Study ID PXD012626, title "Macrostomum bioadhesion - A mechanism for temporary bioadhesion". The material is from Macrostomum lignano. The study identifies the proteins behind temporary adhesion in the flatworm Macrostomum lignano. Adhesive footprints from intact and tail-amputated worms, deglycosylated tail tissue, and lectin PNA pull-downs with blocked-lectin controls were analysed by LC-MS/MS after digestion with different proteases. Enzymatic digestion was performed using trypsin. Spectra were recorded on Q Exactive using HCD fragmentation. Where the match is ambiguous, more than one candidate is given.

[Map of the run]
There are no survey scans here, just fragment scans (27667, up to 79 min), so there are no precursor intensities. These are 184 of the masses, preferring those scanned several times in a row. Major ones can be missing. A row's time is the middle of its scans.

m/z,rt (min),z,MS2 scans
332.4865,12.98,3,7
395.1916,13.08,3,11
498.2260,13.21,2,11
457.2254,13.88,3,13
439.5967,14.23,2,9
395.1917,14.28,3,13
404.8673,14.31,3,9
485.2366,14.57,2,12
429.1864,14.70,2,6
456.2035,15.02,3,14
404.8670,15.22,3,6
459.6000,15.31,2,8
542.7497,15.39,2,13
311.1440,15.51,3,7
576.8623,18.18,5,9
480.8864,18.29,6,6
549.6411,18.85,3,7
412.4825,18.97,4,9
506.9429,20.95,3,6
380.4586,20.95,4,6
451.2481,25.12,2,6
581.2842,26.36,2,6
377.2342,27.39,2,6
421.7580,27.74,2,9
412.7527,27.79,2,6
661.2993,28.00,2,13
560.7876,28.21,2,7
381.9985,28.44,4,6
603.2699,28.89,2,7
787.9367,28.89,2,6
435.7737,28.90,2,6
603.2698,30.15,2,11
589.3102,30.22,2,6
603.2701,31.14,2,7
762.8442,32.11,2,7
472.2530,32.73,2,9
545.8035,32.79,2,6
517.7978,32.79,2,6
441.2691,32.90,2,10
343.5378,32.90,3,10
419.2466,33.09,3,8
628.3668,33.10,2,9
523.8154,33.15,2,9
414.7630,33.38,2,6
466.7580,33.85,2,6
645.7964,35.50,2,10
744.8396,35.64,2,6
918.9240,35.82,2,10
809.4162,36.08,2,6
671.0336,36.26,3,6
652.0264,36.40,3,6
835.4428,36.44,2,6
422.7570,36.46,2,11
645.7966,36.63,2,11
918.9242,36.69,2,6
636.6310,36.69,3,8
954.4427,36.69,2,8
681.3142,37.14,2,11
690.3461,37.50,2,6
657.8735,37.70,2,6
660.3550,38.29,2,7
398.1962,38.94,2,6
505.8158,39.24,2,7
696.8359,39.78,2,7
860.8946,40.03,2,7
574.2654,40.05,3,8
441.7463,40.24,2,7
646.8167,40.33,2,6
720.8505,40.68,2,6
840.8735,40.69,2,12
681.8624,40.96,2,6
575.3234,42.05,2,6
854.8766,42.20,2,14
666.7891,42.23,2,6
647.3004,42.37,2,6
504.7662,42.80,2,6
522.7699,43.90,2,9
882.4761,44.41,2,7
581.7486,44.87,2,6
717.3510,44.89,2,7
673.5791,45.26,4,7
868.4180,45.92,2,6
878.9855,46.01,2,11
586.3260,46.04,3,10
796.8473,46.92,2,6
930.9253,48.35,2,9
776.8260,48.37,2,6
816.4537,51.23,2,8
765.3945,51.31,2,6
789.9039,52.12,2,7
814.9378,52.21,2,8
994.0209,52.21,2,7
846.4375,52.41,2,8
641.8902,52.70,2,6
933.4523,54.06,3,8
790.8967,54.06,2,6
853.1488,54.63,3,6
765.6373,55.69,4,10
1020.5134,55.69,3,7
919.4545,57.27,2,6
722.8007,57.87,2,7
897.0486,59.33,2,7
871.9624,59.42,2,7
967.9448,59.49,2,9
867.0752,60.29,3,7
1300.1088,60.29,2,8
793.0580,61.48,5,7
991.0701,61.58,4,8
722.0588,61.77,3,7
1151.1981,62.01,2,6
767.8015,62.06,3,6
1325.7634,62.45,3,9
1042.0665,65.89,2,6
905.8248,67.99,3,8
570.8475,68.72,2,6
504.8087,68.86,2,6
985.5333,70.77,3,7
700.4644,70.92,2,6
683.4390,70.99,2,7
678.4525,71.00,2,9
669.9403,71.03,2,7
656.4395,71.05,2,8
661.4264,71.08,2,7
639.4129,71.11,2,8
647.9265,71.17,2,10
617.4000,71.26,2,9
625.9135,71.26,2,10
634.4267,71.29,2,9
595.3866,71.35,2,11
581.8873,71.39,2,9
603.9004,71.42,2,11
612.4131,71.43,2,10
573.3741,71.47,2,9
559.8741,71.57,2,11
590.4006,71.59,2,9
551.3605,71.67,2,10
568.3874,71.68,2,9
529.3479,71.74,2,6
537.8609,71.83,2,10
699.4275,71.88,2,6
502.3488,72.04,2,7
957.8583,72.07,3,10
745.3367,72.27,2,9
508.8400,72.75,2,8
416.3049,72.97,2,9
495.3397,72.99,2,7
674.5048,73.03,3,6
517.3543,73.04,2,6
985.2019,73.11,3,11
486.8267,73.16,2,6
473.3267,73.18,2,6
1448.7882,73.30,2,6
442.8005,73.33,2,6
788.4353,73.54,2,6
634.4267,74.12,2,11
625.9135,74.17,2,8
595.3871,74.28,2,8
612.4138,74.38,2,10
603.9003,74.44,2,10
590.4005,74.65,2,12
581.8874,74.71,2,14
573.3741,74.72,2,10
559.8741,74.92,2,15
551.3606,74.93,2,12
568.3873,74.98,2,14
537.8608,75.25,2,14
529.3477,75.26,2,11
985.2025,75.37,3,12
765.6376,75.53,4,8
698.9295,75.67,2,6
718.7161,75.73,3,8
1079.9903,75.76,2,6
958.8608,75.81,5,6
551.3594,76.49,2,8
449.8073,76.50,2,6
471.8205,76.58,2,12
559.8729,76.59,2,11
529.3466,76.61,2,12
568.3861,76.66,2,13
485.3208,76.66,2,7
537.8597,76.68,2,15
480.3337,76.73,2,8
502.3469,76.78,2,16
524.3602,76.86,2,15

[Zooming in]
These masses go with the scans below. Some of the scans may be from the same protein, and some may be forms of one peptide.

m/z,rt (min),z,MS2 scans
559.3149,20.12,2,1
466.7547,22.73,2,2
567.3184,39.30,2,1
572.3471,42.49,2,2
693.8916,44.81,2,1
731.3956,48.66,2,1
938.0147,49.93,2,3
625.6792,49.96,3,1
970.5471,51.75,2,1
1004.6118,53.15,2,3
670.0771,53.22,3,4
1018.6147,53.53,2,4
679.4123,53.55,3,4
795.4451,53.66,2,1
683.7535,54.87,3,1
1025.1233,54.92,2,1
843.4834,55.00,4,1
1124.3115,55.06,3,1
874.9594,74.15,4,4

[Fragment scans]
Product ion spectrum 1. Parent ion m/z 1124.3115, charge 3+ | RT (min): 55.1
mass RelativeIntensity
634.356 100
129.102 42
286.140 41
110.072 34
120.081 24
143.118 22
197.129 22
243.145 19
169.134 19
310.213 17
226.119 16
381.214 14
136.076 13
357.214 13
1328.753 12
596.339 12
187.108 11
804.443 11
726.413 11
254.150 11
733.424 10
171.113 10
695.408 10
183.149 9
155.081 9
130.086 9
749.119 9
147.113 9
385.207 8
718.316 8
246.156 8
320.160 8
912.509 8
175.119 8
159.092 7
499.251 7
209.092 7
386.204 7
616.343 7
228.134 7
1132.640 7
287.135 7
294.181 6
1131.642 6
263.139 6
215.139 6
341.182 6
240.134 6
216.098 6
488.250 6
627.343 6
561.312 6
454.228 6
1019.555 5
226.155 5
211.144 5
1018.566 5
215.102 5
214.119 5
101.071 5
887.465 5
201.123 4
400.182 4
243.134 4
Top hit: GLDVNKVSVPVIGGHSGVTIIPVISQAVPGVSFK [90%]
Peak assignments:
147.113: y1 +K
294.181: y2 +F
381.214: y3 +S
634.356: y6 +PGV
733.424: y7 +V
1019.555: y10 +SQA
1132.640: y11 +I
1328.753: y13 +PV
171.113: b2 +GL
286.140: b3 +D
385.207: b4 +V
499.251: b5 +N
627.343: b6 +K
726.413: b7 +V
912.509: b9 +SV
129.102: y1-H2O
130.086: y1-NH3
616.343: y6-H2O
143.118: a2
357.214: a4
155.081: int. PG
169.134: int. VP-CO
183.149: int. IP-CO
187.108: int. VS
197.129: int. VP
201.123: int. VT
211.144: int. IP
214.119: int. VN
215.102: int. DV
215.139: int. TI
216.098: int. SQ
228.134: int. IGG
243.145: int. NK
254.150: int. VPG
287.135: int. SQA
310.213: int. PVI
341.182: int. PGVS
386.204: int. SQAV
488.250: int. PGVSF
561.312: int. PVIGGH
596.339: int. PVISQA
101.071: imm Q
110.072: imm H
120.081: imm F

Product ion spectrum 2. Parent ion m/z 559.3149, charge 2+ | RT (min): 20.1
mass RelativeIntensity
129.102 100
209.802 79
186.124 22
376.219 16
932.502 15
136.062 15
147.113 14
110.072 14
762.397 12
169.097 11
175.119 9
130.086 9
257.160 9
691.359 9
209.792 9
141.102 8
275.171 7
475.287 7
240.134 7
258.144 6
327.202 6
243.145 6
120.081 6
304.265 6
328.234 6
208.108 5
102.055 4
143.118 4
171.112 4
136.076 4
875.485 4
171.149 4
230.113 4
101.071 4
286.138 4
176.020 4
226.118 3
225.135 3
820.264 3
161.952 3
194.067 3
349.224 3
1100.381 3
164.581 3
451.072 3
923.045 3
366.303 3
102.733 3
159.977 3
Top hit: GKGLASEVTQK [99%]
Peak assignments:
147.113: y1 +K
275.171: y2 +Q
376.219: y3 +T
475.287: y4 +V
691.359: y6 +SE
762.397: y7 +A
875.485: y8 +L
932.502: y9 +G
186.124: b2 +GK
243.145: b3 +G
129.102: y1-H2O
130.086: y1-NH3
257.160: y2-H2O
258.144: y2-NH3
169.097: b2-NH3
225.135: b3-H2O
226.118: b3-NH3
101.071: imm Q
102.055: imm E

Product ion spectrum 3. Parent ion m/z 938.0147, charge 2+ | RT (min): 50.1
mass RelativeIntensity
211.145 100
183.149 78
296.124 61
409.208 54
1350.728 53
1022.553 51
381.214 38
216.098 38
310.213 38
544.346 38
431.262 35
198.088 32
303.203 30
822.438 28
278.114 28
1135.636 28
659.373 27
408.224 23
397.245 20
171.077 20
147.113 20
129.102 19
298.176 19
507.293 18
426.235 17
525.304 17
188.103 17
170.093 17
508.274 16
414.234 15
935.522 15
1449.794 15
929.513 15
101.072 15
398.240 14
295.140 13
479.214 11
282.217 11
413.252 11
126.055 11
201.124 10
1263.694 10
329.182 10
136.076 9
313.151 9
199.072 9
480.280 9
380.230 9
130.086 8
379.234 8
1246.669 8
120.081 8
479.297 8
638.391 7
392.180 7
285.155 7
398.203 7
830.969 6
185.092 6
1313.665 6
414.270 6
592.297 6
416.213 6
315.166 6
Top hit: QSPLVSQLSLYDIQGVK [99%]
Peak assignments:
147.113: y1 +K
303.203: y3 +GV
431.262: y4 +Q
544.346: y5 +I
659.373: y6 +D
822.438: y7 +Y
935.522: y8 +L
1022.553: y9 +S
1135.636: y10 +L
1263.694: y11 +Q
1350.728: y12 +S
1449.794: y13 +V
216.098: b2 +QS
313.151: b3 +P
426.235: b4 +L
525.304: b5 +V
129.102: y1-H2O
130.086: y1-NH3
413.252: y4-H2O
414.234: y4-NH3
1246.669: y11-NH3
198.088: b2-H2O
199.072: b2-NH3
295.140: b3-H2O
296.124: b3-NH3
408.224: b4-H2O
409.208: b4-NH3
507.293: b5-H2O
508.274: b5-NH3
1313.665: b12-H2O
101.072: a1
188.103: a2
285.155: a3
398.240: a4
183.149: int. PL-CO
185.092: int. SP
201.124: int. LS
211.145: int. PL
298.176: int. SPL
310.213: int. PLV
315.166: int. VSQ
329.182: int. SQL
392.180: int. LYD
397.245: int. SPLV
416.213: int. SQLS
479.214: int. SLYD
638.391: int. PLVSQL
136.076: imm Y

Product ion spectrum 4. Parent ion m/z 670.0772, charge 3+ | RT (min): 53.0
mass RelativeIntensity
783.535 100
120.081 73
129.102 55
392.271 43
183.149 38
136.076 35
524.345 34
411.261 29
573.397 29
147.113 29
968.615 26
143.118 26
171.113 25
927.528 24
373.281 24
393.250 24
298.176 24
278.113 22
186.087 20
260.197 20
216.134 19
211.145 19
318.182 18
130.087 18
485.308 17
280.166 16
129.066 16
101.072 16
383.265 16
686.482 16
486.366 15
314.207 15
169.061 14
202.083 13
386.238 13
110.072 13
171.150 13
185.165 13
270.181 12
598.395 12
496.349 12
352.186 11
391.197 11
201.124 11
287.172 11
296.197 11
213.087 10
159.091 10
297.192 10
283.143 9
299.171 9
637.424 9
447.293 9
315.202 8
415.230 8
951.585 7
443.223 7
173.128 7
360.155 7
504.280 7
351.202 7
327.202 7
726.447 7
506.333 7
Top hit: SKVAVLGASGGIGQPLSLLLK [99%]
Peak assignments:
147.113: y1 +K
260.197: y2 +L
373.281: y3 +L
486.366: y4 +L
573.397: y5 +S
686.482: y6 +L
783.535: y7 +P
392.271: y7++
968.615: y9 +GQ
216.134: b2 +SK
315.202: b3 +V
386.238: b4 +A
485.308: b5 +V
598.395: b6 +L
726.447: b8 +GA
927.528: b11 +SGG
129.102: y1-H2O
130.087: y1-NH3
383.265: y7-H2O++
447.293: y8-H2O++
951.585: y9-NH3
297.192: b3-H2O
298.176: b3-NH3
202.083: int. SGG
270.181: int. VAV
283.143: int. GQP
296.197: int. LSL-H2O
299.171: int. IGQ
314.207: int. LSL
411.261: int. PLSL
524.345: int. PLSLL
637.424: int. PLSLLL
101.072: imm Q

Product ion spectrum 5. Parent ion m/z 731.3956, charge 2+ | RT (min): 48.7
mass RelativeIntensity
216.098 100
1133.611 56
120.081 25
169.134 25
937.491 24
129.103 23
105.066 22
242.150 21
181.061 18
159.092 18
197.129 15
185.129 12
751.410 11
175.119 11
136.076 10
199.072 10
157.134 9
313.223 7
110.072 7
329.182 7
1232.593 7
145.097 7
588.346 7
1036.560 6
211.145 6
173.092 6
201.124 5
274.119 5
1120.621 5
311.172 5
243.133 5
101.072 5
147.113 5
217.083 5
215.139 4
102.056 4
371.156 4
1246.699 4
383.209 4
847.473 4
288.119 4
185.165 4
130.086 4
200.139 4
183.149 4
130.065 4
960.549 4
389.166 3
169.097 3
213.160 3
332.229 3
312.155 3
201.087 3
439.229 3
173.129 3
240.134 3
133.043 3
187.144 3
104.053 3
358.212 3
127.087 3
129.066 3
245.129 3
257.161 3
Top hit: SQIPVWYSNLVR [99%]
Peak assignments:
175.119: y1 +R
588.346: y5
751.410: y6 +Y
937.491: y7 +W
1036.560: y8 +V
1133.611: y9 +P
1246.699: y10 +I
216.098: b2 +SQ
329.182: b3 +I
257.161: y2-NH3
199.072: b2-NH3
311.172: b3-H2O
312.155: b3-NH3
169.134: int. PV-CO
183.149: int. IP-CO
185.165: int. LV-CO
197.129: int. PV
211.145: int. IP
213.160: int. LV
242.150: int. QI
383.209: int. PVW
101.072: imm Q
136.076: imm Y
159.092: imm W

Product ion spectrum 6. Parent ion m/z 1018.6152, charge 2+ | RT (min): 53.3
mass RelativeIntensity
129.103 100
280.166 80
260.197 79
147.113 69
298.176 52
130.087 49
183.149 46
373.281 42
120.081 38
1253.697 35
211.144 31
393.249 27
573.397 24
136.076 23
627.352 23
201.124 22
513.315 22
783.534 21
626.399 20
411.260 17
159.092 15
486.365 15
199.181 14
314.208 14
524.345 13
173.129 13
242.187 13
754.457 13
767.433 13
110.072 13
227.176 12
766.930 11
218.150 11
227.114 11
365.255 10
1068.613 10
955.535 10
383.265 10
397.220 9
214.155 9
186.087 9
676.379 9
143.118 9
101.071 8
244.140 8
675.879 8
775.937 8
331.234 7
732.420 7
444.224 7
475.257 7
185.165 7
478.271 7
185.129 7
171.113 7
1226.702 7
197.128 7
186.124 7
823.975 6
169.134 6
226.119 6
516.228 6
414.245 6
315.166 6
Top hit: SRVAVLGASGGIGQPLSLLLK [99%]
Peak assignments:
147.113: y1 +K
260.197: y2 +L
373.281: y3 +L
486.365: y4 +L
573.397: y5 +S
783.534: y7 +PL
244.140: b2 +SR
414.245: b4 +VA
513.315: b5 +V
626.399: b6 +L
754.457: b8 +GA
955.535: b11 +SGG
478.271: b11++
1068.613: b12 +I
1253.697: b14 +GQ
627.352: b14++
675.879: b15++ +P
732.420: b16++ +L
775.937: b17++ +S
129.103: y1-H2O
130.087: y1-NH3
242.187: y2-H2O
227.114: b2-NH3
397.220: b4-NH3
766.930: b17-H2O++
143.118: int. VA-CO
171.113: int. VA
173.129: int. LS-CO
183.149: int. PL-CO
186.087: int. GQ
199.181: int. LL-CO
201.124: int. LS
211.144: int. PL
226.119: int. QP
227.176: int. LL
280.166: int. PLS-H2O
298.176: int. PLS
314.208: int. LSL
315.166: int. SGGI
383.265: int. VAVL
411.260: int. PLSL
524.345: int. PLSLL
101.071: imm Q
676.379: b15++ iso1
767.433: b17-H2O++ iso1

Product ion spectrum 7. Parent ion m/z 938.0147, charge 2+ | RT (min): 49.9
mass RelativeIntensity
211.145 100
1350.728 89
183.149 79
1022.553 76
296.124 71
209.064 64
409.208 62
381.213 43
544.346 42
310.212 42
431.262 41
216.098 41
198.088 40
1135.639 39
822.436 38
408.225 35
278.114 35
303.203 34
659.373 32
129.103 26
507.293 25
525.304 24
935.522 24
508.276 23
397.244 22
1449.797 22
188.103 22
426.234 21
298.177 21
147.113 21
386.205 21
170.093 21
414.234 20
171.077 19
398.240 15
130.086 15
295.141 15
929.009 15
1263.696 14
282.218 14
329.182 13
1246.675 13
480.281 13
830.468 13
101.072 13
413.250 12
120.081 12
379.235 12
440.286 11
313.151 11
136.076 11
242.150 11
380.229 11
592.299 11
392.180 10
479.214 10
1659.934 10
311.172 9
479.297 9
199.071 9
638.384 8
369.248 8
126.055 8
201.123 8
The same precursor as scan 3 and at about the same time. The peaks in common include scan 3's y6, y7, y8, y9, y10, y11, y12 and y13.
Top hit: QSPLVSQLSLYDIQGVK [99%]
Peak assignments:
147.113: y1 +K
303.203: y3 +GV
431.262: y4 +Q
544.346: y5 +I
659.373: y6 +D
822.436: y7 +Y
935.522: y8 +L
1022.553: y9 +S
1135.639: y10 +L
1263.696: y11 +Q
1350.728: y12 +S
1449.797: y13 +V
1659.934: y15 +PL
830.468: y15++
216.098: b2 +QS
313.151: b3 +P
426.234: b4 +L
525.304: b5 +V
129.103: y1-H2O
130.086: y1-NH3
413.250: y4-H2O
414.234: y4-NH3
1246.675: y11-NH3
198.088: b2-H2O
199.071: b2-NH3
295.141: b3-H2O
296.124: b3-NH3
408.225: b4-H2O
409.208: b4-NH3
507.293: b5-H2O
508.276: b5-NH3
101.072: a1
188.103: a2
398.240: a4
929.009: precursor-H2O++
183.149: int. PL-CO
201.123: int. LS
211.145: int. PL
242.150: int. QL
298.177: int. SPL
310.212: int. PLV
311.172: int. SQL-H2O
329.182: int. SQL
392.180: int. LYD
397.244: int. SPLV
479.214: int. SLYD
638.384: int. PLVSQL
136.076: imm Y

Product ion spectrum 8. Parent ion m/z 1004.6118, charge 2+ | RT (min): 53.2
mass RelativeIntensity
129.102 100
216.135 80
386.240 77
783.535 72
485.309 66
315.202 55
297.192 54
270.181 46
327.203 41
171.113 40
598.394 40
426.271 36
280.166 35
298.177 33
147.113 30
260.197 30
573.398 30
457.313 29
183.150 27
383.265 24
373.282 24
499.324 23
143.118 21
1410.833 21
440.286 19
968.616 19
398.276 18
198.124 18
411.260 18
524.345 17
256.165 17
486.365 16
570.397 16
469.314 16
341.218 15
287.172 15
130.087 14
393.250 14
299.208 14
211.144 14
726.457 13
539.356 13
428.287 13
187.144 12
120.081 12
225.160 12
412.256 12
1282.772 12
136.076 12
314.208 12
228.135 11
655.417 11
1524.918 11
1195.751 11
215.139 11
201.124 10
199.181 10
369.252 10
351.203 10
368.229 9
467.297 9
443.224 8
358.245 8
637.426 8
The same neutral mass as scan 4, in a different charge state and at about the same time. Recurring here: that scan's b8, y1, y2, y3, y4, y5, y7 and y9.
Top hit: SKVAVLGASGGIGQPLSLLLK [99%]
Peak assignments:
147.113: y1 +K
260.197: y2 +L
373.282: y3 +L
486.365: y4 +L
573.398: y5 +S
783.535: y7 +PL
968.616: y9 +GQ
1195.751: y12 +GGI
1282.772: y13 +S
1410.833: y15 +GA
216.135: b2 +SK
315.202: b3 +V
386.240: b4 +A
485.309: b5 +V
598.394: b6 +L
655.417: b7 +G
726.457: b8 +A
129.102: y1-H2O
130.087: y1-NH3
198.124: b2-H2O
297.192: b3-H2O
298.177: b3-NH3
368.229: b4-H2O
467.297: b5-H2O
358.245: a4
457.313: a5
570.397: a6
143.118: int. VA-CO
171.113: int. VA
183.150: int. PL-CO
201.124: int. LS
211.144: int. PL
228.135: int. GGI
270.181: int. VAV
299.208: int. KVA
314.208: int. LSL
341.218: int. AVLG
383.265: int. VAVL
398.276: int. KVAV
411.260: int. PLSL
524.345: int. PLSLL
637.426: int. PLSLLL

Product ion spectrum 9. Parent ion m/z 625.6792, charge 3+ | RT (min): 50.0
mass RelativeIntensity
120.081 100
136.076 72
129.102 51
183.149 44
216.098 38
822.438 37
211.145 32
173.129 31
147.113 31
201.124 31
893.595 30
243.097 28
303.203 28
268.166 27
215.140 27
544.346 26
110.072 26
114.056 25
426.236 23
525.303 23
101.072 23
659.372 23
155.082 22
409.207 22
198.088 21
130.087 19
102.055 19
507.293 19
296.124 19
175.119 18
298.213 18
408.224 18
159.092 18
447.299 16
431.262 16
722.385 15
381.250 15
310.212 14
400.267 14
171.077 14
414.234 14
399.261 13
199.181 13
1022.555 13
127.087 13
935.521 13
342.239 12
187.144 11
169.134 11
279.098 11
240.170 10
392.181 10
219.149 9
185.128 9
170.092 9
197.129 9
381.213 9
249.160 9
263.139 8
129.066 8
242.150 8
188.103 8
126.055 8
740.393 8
The same neutral mass as scan 3, at another charge and at about the same time. The peaks in common include that scan's y1, y3, y4, y5, y6, y7, y8 and y9.
Top hit: QSPLVSQLSLYDIQGVK [99%]
Peak assignments:
147.113: y1 +K
303.203: y3 +GV
431.262: y4 +Q
544.346: y5 +I
659.372: y6 +D
822.438: y7 +Y
935.521: y8 +L
1022.555: y9 +S
216.098: b2 +QS
426.236: b4 +PL
525.303: b5 +V
740.393: b7 +SQ
129.102: y1-H2O
130.087: y1-NH3
414.234: y4-NH3
198.088: b2-H2O
296.124: b3-NH3
408.224: b4-H2O
409.207: b4-NH3
507.293: b5-H2O
722.385: b7-H2O
101.072: a1
188.103: a2
310.212: int. PLV
392.181: int. LYD
136.076: imm Y

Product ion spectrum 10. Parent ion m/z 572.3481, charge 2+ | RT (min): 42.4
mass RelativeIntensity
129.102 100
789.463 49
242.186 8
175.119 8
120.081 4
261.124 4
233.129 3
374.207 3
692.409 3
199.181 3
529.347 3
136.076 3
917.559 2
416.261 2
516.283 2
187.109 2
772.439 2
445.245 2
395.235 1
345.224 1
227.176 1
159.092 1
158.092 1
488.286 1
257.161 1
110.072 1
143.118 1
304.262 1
Top hit: [Acetyl]-ALKPYLAAVR [99%]
Peak assignments:
175.119: y1 +R
345.224: y3 +AV
416.261: y4 +A
529.347: y5 +L
692.409: y6 +Y
789.463: y7 +P
395.235: y7++
917.559: y8 +K
158.092: y1-NH3
257.161: y2-NH3
772.439: y7-NH3
374.207: int. PYL
445.245: int. PYLA
516.283: int. PYLAA
136.076: imm Y

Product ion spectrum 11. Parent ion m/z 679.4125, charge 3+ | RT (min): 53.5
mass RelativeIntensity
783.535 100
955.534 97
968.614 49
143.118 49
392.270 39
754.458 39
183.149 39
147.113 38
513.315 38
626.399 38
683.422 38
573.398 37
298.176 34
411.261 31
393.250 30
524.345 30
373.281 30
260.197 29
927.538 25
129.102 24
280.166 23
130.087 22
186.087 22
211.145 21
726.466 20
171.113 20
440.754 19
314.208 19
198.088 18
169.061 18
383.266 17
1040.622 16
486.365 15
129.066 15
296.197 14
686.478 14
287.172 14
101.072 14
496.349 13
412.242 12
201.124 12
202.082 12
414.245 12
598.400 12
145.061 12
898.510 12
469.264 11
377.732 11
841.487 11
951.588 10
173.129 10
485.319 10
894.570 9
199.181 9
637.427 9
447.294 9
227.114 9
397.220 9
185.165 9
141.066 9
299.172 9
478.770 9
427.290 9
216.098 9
The same neutral mass as scan 6, at another charge and at about the same time. Recurring here: scan 6's b8, b11, y1, y2, y3, y4, y5 and y7.
Top hit: SRVAVLGASGGIGQPLSLLLK [99%]
Peak assignments:
147.113: y1 +K
260.197: y2 +L
373.281: y3 +L
486.365: y4 +L
573.398: y5 +S
686.478: y6 +L
783.535: y7 +P
392.270: y7++
968.614: y9 +GQ
414.245: b4
513.315: b5 +V
626.399: b6 +L
683.422: b7 +G
754.458: b8 +A
377.732: b8++
841.487: b9 +S
898.510: b10 +G
955.534: b11 +G
129.102: y1-H2O
130.087: y1-NH3
383.266: y7-H2O++
894.570: y8-NH3
447.294: y8-H2O++
951.588: y9-NH3
227.114: b2-NH3
397.220: b4-NH3
412.242: b9-H2O++
440.754: b10-H2O++
469.264: b11-H2O++
485.319: a5
598.400: a6
726.466: a8
927.538: a11
129.066: int. GA
143.118: int. VA-CO
145.061: int. SG
171.113: int. VA
173.129: int. LS-CO
183.149: int. PL-CO
186.087: int. GQ
198.088: int. GAS-H2O
201.124: int. LS
202.082: int. SGG
211.145: int. PL
216.098: int. GAS
280.166: int. PLS-H2O
296.197: int. LSL-H2O
298.176: int. PLS
299.172: int. IGQ
314.208: int. LSL
411.261: int. PLSL
427.290: int. LSLL
524.345: int. PLSLL
637.427: int. PLSLLL
101.072: imm Q

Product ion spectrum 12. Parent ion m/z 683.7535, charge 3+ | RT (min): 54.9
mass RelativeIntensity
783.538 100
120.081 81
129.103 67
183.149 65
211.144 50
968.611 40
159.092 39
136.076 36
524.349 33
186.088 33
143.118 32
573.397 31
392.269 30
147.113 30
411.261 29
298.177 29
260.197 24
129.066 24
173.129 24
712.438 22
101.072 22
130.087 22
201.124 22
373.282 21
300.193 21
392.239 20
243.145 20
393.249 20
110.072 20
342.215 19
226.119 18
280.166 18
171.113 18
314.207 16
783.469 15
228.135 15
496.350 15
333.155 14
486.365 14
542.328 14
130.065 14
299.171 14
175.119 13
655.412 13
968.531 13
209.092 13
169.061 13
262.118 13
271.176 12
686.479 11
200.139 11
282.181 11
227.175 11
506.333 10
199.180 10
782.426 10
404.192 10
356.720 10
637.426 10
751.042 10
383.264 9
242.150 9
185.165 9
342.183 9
Top hit: NKVTVLGAAGGIGQPLSLLLK [99%]
Peak assignments:
147.113: y1 +K
260.197: y2 +L
373.282: y3 +L
486.365: y4 +L
573.397: y5 +S
686.479: y6 +L
783.538: y7 +P
392.269: y7++
968.611: y9 +GQ
243.145: b2 +NK
342.215: b3 +V
542.328: b5 +TV
655.412: b6 +L
712.438: b7 +G
356.720: b7++
783.469: b8 +A
392.239: b8++
129.103: y1-H2O
130.087: y1-NH3
383.264: y7-H2O++
226.119: b2-NH3
186.088: int. AGG
228.135: int. GGI
242.150: int. LGA
280.166: int. PLS-H2O
282.181: int. VTV-H2O
298.177: int. PLS
299.171: int. IGQ
300.193: int. VTV
314.207: int. TVL
411.261: int. PLSL
637.426: int. PLSLLL
101.072: imm Q

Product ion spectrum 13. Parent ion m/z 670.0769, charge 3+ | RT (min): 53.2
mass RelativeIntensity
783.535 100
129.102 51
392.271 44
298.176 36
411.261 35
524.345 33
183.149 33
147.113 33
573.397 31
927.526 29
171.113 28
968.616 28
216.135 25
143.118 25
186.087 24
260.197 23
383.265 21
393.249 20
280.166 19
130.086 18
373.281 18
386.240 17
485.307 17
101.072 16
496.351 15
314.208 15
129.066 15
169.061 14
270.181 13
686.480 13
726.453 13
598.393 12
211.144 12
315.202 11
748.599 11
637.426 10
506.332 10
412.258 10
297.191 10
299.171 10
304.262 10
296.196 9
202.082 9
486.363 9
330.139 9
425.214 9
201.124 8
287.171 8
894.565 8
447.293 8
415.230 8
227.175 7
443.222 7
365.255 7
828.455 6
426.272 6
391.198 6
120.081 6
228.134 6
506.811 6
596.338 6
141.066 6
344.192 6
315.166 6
The same neutral mass as scan 8, at another charge and at about the same time. The peaks in common include scan 8's b8, y1, y2, y3, y4, y5, y7 and y9.
Top hit: SKVAVLGASGGIGQPLSLLLK [99%]
Peak assignments:
147.113: y1 +K
260.197: y2 +L
373.281: y3 +L
486.363: y4 +L
573.397: y5 +S
686.480: y6 +L
783.535: y7 +P
392.271: y7++
968.616: y9 +GQ
216.135: b2 +SK
315.202: b3 +V
386.240: b4 +A
485.307: b5 +V
598.393: b6 +L
726.453: b8 +GA
927.526: b11 +SGG
129.102: y1-H2O
130.086: y1-NH3
383.265: y7-H2O++
894.565: y8-NH3
447.293: y8-H2O++
297.191: b3-H2O
298.176: b3-NH3
129.066: int. GA
143.118: int. VA-CO
171.113: int. VA
183.149: int. PL-CO
186.087: int. GQ
201.124: int. LS
202.082: int. SGG
211.144: int. PL
227.175: int. LL
228.134: int. GGI
270.181: int. VAV
296.196: int. LSL-H2O
299.171: int. IGQ
314.208: int. LSL
315.166: int. SGGI
411.261: int. PLSL
524.345: int. PLSLL
637.426: int. PLSLLL
101.072: imm Q

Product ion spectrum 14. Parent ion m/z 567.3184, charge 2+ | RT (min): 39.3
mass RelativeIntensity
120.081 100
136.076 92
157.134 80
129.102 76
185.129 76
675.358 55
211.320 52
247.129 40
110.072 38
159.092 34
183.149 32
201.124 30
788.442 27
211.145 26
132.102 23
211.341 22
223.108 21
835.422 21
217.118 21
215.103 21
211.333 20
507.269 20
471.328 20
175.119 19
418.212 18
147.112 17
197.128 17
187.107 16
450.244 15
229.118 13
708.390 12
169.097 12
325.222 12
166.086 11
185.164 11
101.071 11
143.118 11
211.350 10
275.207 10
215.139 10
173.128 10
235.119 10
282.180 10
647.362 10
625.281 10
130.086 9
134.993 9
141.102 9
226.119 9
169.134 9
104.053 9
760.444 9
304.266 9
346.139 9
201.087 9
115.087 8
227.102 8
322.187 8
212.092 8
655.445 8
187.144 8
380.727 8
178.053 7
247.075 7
Top hit: IAHGAGPALVDL [99%]
Peak assignments:
132.102: y1 +L
247.129: y2 +D
185.129: b2 +IA
322.187: b3 +H
450.244: b5 +GA
507.269: b6 +G
675.358: b8 +PA
788.442: b9 +L
229.118: y2-H2O
157.134: a2
647.362: a8
760.444: a9
226.119: int. AGP
282.180: int. PAL
110.072: imm H

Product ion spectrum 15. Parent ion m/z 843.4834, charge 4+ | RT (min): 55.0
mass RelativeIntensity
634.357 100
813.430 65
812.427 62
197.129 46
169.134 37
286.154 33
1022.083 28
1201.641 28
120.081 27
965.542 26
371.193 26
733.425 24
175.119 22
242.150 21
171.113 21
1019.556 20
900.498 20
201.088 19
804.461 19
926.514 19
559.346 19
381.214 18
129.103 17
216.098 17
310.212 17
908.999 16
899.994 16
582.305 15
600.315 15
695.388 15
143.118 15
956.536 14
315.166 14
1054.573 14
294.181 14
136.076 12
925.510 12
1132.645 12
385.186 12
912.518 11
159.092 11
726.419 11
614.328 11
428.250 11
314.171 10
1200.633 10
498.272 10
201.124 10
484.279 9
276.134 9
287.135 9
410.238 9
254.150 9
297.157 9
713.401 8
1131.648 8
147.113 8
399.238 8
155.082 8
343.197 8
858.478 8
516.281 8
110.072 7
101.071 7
The same neutral mass as scan 1, in a different charge state and at about the same time. The peaks in common include scan 1's b9, y1, y2, y3, y6, y7, y10 and y11.
Top hit: GLDVNKVSVPVIGGHSGVTIIPVISQAVPGVSFK [90%]
Peak assignments:
147.113: y1 +K
294.181: y2 +F
381.214: y3 +S
634.357: y6 +PGV
733.425: y7 +V
804.461: y8 +A
1019.556: y10 +SQ
1132.645: y11 +I
171.113: b2 +GL
726.419: b7
912.518: b9 +SV
858.478: b18++
908.999: b19++ +T
965.542: b20++ +I
1022.083: b21++ +I
129.103: y1-H2O
899.994: b19-H2O++
900.498: b19-NH3++
956.536: b20-H2O++
143.118: a2
254.150: int. VPG
287.135: int. SQA
310.212: int. PVI
428.250: int. VISQ
101.071: imm Q
110.072: imm H
120.081: imm F
Likely interfering peptide: GIAEIFQLPTPNIDR/2 at m/z 842.46, with y1 175.119, b3 242.150, b4 371.193, b5 484.279, y5 614.328, y7 812.427, y8 925.510, y10 1200.633

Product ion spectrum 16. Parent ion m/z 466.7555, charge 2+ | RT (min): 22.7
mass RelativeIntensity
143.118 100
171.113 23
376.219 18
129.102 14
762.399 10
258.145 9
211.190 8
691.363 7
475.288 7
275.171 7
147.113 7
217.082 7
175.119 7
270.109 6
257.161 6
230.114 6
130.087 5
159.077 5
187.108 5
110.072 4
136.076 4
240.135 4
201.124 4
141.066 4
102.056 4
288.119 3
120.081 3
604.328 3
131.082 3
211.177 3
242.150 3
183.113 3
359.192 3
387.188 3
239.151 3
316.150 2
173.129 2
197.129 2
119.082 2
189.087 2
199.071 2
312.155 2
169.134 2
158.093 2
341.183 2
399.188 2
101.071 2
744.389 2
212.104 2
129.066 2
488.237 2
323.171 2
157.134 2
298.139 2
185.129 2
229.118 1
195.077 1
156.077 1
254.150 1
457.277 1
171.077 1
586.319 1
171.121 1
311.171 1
Compared with scan 2, this peptide measures about 185.12 Da lighter. Shared peaks include that scan's y1, y2, y3, y4, y6 and y7.
Top hit: GLASEVTQK [99%]
Peak assignments:
147.113: y1 +K
275.171: y2 +Q
376.219: y3 +T
475.288: y4 +V
604.328: y5 +E
691.363: y6 +S
762.399: y7 +A
171.113: b2 +GL
242.150: b3 +A
129.102: y1-H2O
130.087: y1-NH3
257.161: y2-H2O
258.145: y2-NH3
359.192: y3-NH3
457.277: y4-H2O
586.319: y5-H2O
744.389: y7-H2O
311.171: b4-H2O
143.118: a2
131.082: int. AS-CO
141.066: int. AS-H2O
157.134: int. LA-CO
159.077: int. AS
173.129: int. VT-CO
183.113: int. VT-H2O
185.129: int. LA
189.087: int. SE-CO
199.071: int. SE-H2O
201.124: int. VT
212.104: int. TQ-H2O
217.082: int. SE
229.118: int. EV
230.114: int. TQ
270.109: int. ASE-H2O
288.119: int. ASE
298.139: int. SEV-H2O
316.150: int. SEV
387.188: int. ASEV
101.071: imm Q
102.056: imm E

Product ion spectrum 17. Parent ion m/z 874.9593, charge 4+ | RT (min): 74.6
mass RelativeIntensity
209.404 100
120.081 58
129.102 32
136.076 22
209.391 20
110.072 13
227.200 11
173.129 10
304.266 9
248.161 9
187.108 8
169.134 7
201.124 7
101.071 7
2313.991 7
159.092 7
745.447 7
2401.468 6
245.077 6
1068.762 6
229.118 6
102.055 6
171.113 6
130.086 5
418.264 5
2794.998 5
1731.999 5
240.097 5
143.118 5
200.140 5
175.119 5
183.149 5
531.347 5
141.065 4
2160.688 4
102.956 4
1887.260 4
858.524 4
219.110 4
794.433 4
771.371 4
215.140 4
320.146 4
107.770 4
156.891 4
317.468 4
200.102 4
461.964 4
Top hit: not identified

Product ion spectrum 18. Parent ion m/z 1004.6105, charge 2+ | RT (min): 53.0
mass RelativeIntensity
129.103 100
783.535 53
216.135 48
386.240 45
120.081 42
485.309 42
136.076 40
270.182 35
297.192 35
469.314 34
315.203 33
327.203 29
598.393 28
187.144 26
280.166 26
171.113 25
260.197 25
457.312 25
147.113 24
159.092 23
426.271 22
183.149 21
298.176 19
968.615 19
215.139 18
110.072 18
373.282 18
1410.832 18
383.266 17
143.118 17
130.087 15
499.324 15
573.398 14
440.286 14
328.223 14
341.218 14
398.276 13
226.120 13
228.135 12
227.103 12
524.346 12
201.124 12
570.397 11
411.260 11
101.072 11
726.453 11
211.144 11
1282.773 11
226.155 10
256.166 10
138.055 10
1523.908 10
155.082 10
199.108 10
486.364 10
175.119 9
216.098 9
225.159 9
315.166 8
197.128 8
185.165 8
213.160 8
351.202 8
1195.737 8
The same neutral mass as scan 13, at another charge and at about the same time. Recurring here: scan 13's b8, y1, y2, y3, y4, y5, y7 and y9.
Top hit: SKVAVLGASGGIGQPLSLLLK [99%]
Peak assignments:
147.113: y1 +K
260.197: y2 +L
373.282: y3 +L
486.364: y4 +L
573.398: y5 +S
783.535: y7 +PL
968.615: y9 +GQ
1195.737: y12 +GGI
1282.773: y13 +S
1410.832: y15 +GA
1523.908: y16 +L
216.135: b2 +SK
315.203: b3 +V
386.240: b4 +A
485.309: b5 +V
598.393: b6 +L
726.453: b8 +GA
129.103: y1-H2O
130.087: y1-NH3
199.108: b2-NH3
297.192: b3-H2O
298.176: b3-NH3
457.312: a5
570.397: a6
216.098: int. GAS
228.135: int. GGI
270.182: int. VAV
315.166: int. SGGI
341.218: int. AVLG
383.266: int. VAVL
398.276: int. KVAV
411.260: int. PLSL
524.346: int. PLSLL
101.072: imm Q

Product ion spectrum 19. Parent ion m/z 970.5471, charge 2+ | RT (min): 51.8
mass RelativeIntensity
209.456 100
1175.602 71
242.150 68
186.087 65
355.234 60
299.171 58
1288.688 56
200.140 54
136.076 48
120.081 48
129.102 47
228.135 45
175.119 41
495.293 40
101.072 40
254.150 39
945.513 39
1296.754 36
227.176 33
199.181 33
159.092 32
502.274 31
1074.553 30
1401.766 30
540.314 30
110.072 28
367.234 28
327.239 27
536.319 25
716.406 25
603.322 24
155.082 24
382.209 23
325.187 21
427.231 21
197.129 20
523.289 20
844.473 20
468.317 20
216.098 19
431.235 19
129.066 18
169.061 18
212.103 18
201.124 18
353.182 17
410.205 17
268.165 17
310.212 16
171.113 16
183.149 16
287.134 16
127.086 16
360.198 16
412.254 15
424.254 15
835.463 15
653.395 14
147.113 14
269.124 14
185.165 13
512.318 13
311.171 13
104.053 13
Top hit: LLQSAMPELLANIDKGVK [75%]; else anything else [25%]
Peak assignments:
147.113: y1 +K
1296.754: y12
227.176: b2 +LL
355.234: b3 +Q
129.102: y1-H2O
424.254: b4-H2O
495.293: b5-H2O
199.181: a2
327.239: a3
101.072: imm Q
104.053: imm M
Likely interfering peptide: GQIGALLLTETQLTAANAR/2 at m/z 971.04, with y1 175.119, b2 186.087, b3 299.171, y3 360.198, b5 427.231, y4 431.235, y5 502.274, b6 540.314, y6 603.322, b7 653.395, y7 716.406, y9 945.513, y10 1074.553, y11 1175.602, y12 1288.688, y13 1401.766

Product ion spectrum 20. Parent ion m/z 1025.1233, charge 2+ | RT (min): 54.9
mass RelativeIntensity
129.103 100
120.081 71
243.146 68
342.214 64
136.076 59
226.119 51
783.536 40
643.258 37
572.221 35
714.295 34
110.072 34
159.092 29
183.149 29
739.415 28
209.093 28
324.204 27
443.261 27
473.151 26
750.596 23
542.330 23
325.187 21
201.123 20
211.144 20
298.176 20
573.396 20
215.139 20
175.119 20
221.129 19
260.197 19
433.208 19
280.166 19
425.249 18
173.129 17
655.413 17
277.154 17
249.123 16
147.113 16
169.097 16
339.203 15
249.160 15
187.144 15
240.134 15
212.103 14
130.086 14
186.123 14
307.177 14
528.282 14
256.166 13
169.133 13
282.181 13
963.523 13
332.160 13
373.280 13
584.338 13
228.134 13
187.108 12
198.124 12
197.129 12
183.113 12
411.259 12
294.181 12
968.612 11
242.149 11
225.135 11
The same neutral mass as scan 12, in a different charge state and at about the same time. The peaks in common include that scan's b5, b6, y1, y2, y3, y5, y7 and y9.
Top hit: NKVTVLGAAGGIGQPLSLLLK [99%]
Peak assignments:
147.113: y1 +K
260.197: y2 +L
373.280: y3 +L
573.396: y5 +SL
783.536: y7 +PL
968.612: y9 +GQ
243.146: b2 +NK
342.214: b3 +V
443.261: b4 +T
542.330: b5 +V
655.413: b6 +L
129.103: y1-H2O
130.086: y1-NH3
225.135: b2-H2O
226.119: b2-NH3
324.204: b3-H2O
325.187: b3-NH3
425.249: b4-H2O
228.134: int. GGI
242.149: int. LGA
280.166: int. PLS-H2O
298.176: int. PLS
339.203: int. QPL
411.259: int. PLSL

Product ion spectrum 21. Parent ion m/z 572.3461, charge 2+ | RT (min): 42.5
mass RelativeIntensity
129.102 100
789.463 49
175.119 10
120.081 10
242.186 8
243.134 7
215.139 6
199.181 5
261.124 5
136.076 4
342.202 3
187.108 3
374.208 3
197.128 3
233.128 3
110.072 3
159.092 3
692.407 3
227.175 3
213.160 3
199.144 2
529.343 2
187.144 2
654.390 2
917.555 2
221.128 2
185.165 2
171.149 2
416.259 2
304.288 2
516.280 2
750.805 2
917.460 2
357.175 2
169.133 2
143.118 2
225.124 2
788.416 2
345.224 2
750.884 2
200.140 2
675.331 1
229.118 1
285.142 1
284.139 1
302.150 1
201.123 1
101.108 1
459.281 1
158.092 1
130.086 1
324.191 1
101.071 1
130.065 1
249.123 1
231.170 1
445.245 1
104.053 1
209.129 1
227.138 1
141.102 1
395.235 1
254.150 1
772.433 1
Same precursor as scan 10 and at about the same time. The peaks in common include that scan's y1, y3, y4, y5, y6, y7, y7++ and y8.
Top hit: [Acetyl]-ALKPYLAAVR [99%]
Peak assignments:
175.119: y1 +R
345.224: y3 +AV
416.259: y4 +A
529.343: y5 +L
692.407: y6 +Y
789.463: y7 +P
395.235: y7++
917.555: y8 +K
459.281: y8++
227.138: b2 +[Acetyl]-AL
158.092: y1-NH3
772.433: y7-NH3
209.129: b2-H2O
199.144: a2
374.208: int. PYL
445.245: int. PYLA
516.280: int. PYLAA
101.108: imm K
136.076: imm Y

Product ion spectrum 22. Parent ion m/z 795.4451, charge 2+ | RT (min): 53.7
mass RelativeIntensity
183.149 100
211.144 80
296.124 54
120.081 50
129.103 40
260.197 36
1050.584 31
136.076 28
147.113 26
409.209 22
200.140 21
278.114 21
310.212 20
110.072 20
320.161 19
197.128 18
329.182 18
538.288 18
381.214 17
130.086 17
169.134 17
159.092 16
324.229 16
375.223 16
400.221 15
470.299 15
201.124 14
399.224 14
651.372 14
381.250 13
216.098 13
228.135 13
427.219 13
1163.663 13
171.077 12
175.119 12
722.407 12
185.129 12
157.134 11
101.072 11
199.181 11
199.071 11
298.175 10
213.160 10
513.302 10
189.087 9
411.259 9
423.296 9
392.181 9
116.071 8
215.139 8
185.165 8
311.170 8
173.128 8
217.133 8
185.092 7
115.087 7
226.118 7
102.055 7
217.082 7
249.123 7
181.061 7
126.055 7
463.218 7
Top hit: ESPLISQLALYDIK [99%]
Peak assignments:
147.113: y1 +K
260.197: y2 +I
375.223: y3 +D
538.288: y4 +Y
651.372: y5 +L
722.407: y6 +A
1050.584: y9 +SQL
1163.663: y10 +I
217.082: b2 +ES
427.219: b4 +PL
129.103: y1-H2O
130.086: y1-NH3
199.071: b2-H2O
296.124: b3-H2O
409.209: b4-H2O
102.055: a1
189.087: a2
399.224: a4
298.175: int. SPL
311.170: int. ISQ-H2O
324.229: int. PLI
329.182: int. ISQ
392.181: int. LYD
400.221: int. SQLA
411.259: int. SPLI
463.218: int. ALYD
101.072: imm Q
136.076: imm Y

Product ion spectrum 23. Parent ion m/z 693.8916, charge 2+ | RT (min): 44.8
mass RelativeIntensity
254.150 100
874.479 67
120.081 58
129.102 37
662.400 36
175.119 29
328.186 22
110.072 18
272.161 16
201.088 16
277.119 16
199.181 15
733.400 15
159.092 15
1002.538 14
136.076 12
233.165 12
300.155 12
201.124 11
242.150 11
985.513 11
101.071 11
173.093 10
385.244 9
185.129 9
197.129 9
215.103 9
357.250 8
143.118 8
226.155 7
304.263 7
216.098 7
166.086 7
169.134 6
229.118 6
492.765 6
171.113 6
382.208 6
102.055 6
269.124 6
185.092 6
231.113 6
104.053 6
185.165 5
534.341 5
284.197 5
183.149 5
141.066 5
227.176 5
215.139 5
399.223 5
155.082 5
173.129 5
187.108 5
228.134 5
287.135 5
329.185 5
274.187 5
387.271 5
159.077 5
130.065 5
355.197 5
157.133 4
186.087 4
Top hit: GTLIQPDGAFLVR [99%]
Peak assignments:
175.119: y1 +R
274.187: y2 +V
387.271: y3 +L
534.341: y4 +F
662.400: y6 +GA
874.479: y8 +PD
1002.538: y9 +Q
159.077: b2 +GT
272.161: b3 +L
385.244: b4 +I
985.513: y9-NH3
492.765: y9-H2O++
141.066: b2-H2O
254.150: b3-H2O
357.250: a4
197.129: int. TL-H2O
199.181: int. LI-CO
215.139: int. TL
227.176: int. LI
242.150: int. IQ
101.071: imm Q
120.081: imm F

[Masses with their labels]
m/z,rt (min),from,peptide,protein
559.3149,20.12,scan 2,GKGLASEVTQK,Usp domain-containing protein (A0A1I8HD68)
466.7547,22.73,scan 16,GLASEVTQK,Usp domain-containing protein (A0A1I8HD68)
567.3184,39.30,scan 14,IAHGAGPALVDL,Usp domain-containing protein (A0A1I8HD68)
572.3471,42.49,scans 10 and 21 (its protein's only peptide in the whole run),[Acetyl]-ALKPYLAAVR,Uncharacterized protein (A0A267H4M9) (rests on one peptide)
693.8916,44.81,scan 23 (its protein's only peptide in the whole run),GTLIQPDGAFLVR,SH3 domain-containing protein (A0A1I8IPL1) (rests on one peptide)
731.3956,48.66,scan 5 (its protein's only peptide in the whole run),SQIPVWYSNLVR,Translocator protein (A0A267DXV4) (rests on one peptide)
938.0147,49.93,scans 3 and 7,QSPLVSQLSLYDIQGVK,a variant or close relative of Malate dehydrogenase (A0A267H613)
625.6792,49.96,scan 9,QSPLVSQLSLYDIQGVK,a variant or close relative of Malate dehydrogenase (A0A267H613)
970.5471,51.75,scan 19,LLQSAMPELLANIDKGVK (uncertain),"a variant or close relative of Malate dehydrogenase (A0A267H613), if the peptide is right"
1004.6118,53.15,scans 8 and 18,SKVAVLGASGGIGQPLSLLLK,a variant or close relative of Malate dehydrogenase (A0A267H613)
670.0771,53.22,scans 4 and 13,SKVAVLGASGGIGQPLSLLLK,a variant or close relative of Malate dehydrogenase (A0A267H613)
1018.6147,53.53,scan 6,SRVAVLGASGGIGQPLSLLLK,Malate dehydrogenase (A0A267H613)
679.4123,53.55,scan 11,SRVAVLGASGGIGQPLSLLLK,Malate dehydrogenase (A0A267H613)
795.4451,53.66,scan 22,ESPLISQLALYDIK,a variant or close relative of Malate dehydrogenase (A0A267H613)
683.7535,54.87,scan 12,NKVTVLGAAGGIGQPLSLLLK,a variant or close relative of Malate dehydrogenase (A0A267H613)
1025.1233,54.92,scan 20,NKVTVLGAAGGIGQPLSLLLK,a variant or close relative of Malate dehydrogenase (A0A267H613)
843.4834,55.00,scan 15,GLDVNKVSVPVIGGHSGVTIIPVISQAVPGVSFK,a variant or close relative of Malate dehydrogenase (A0A267H613)
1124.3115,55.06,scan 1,GLDVNKVSVPVIGGHSGVTIIPVISQAVPGVSFK,a variant or close relative of Malate dehydrogenase (A0A267H613)
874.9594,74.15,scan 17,unknown,-

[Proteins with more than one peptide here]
- Scans 1, 3, 4, 6, 7, 8, 9, 11, 12, 13, 15, 18, 20 and 22: 6 peptides of Malate dehydrogenase (BOX15_Mlig032304g3, A0A267H613) or of its close relatives. Scan 19 may belong here too.
- Scans 2, 14 and 16: 3 peptides of Usp domain-containing protein (A0A1I8HD68). These scans cover residues 67-77 and 93-104 of its 155 residues.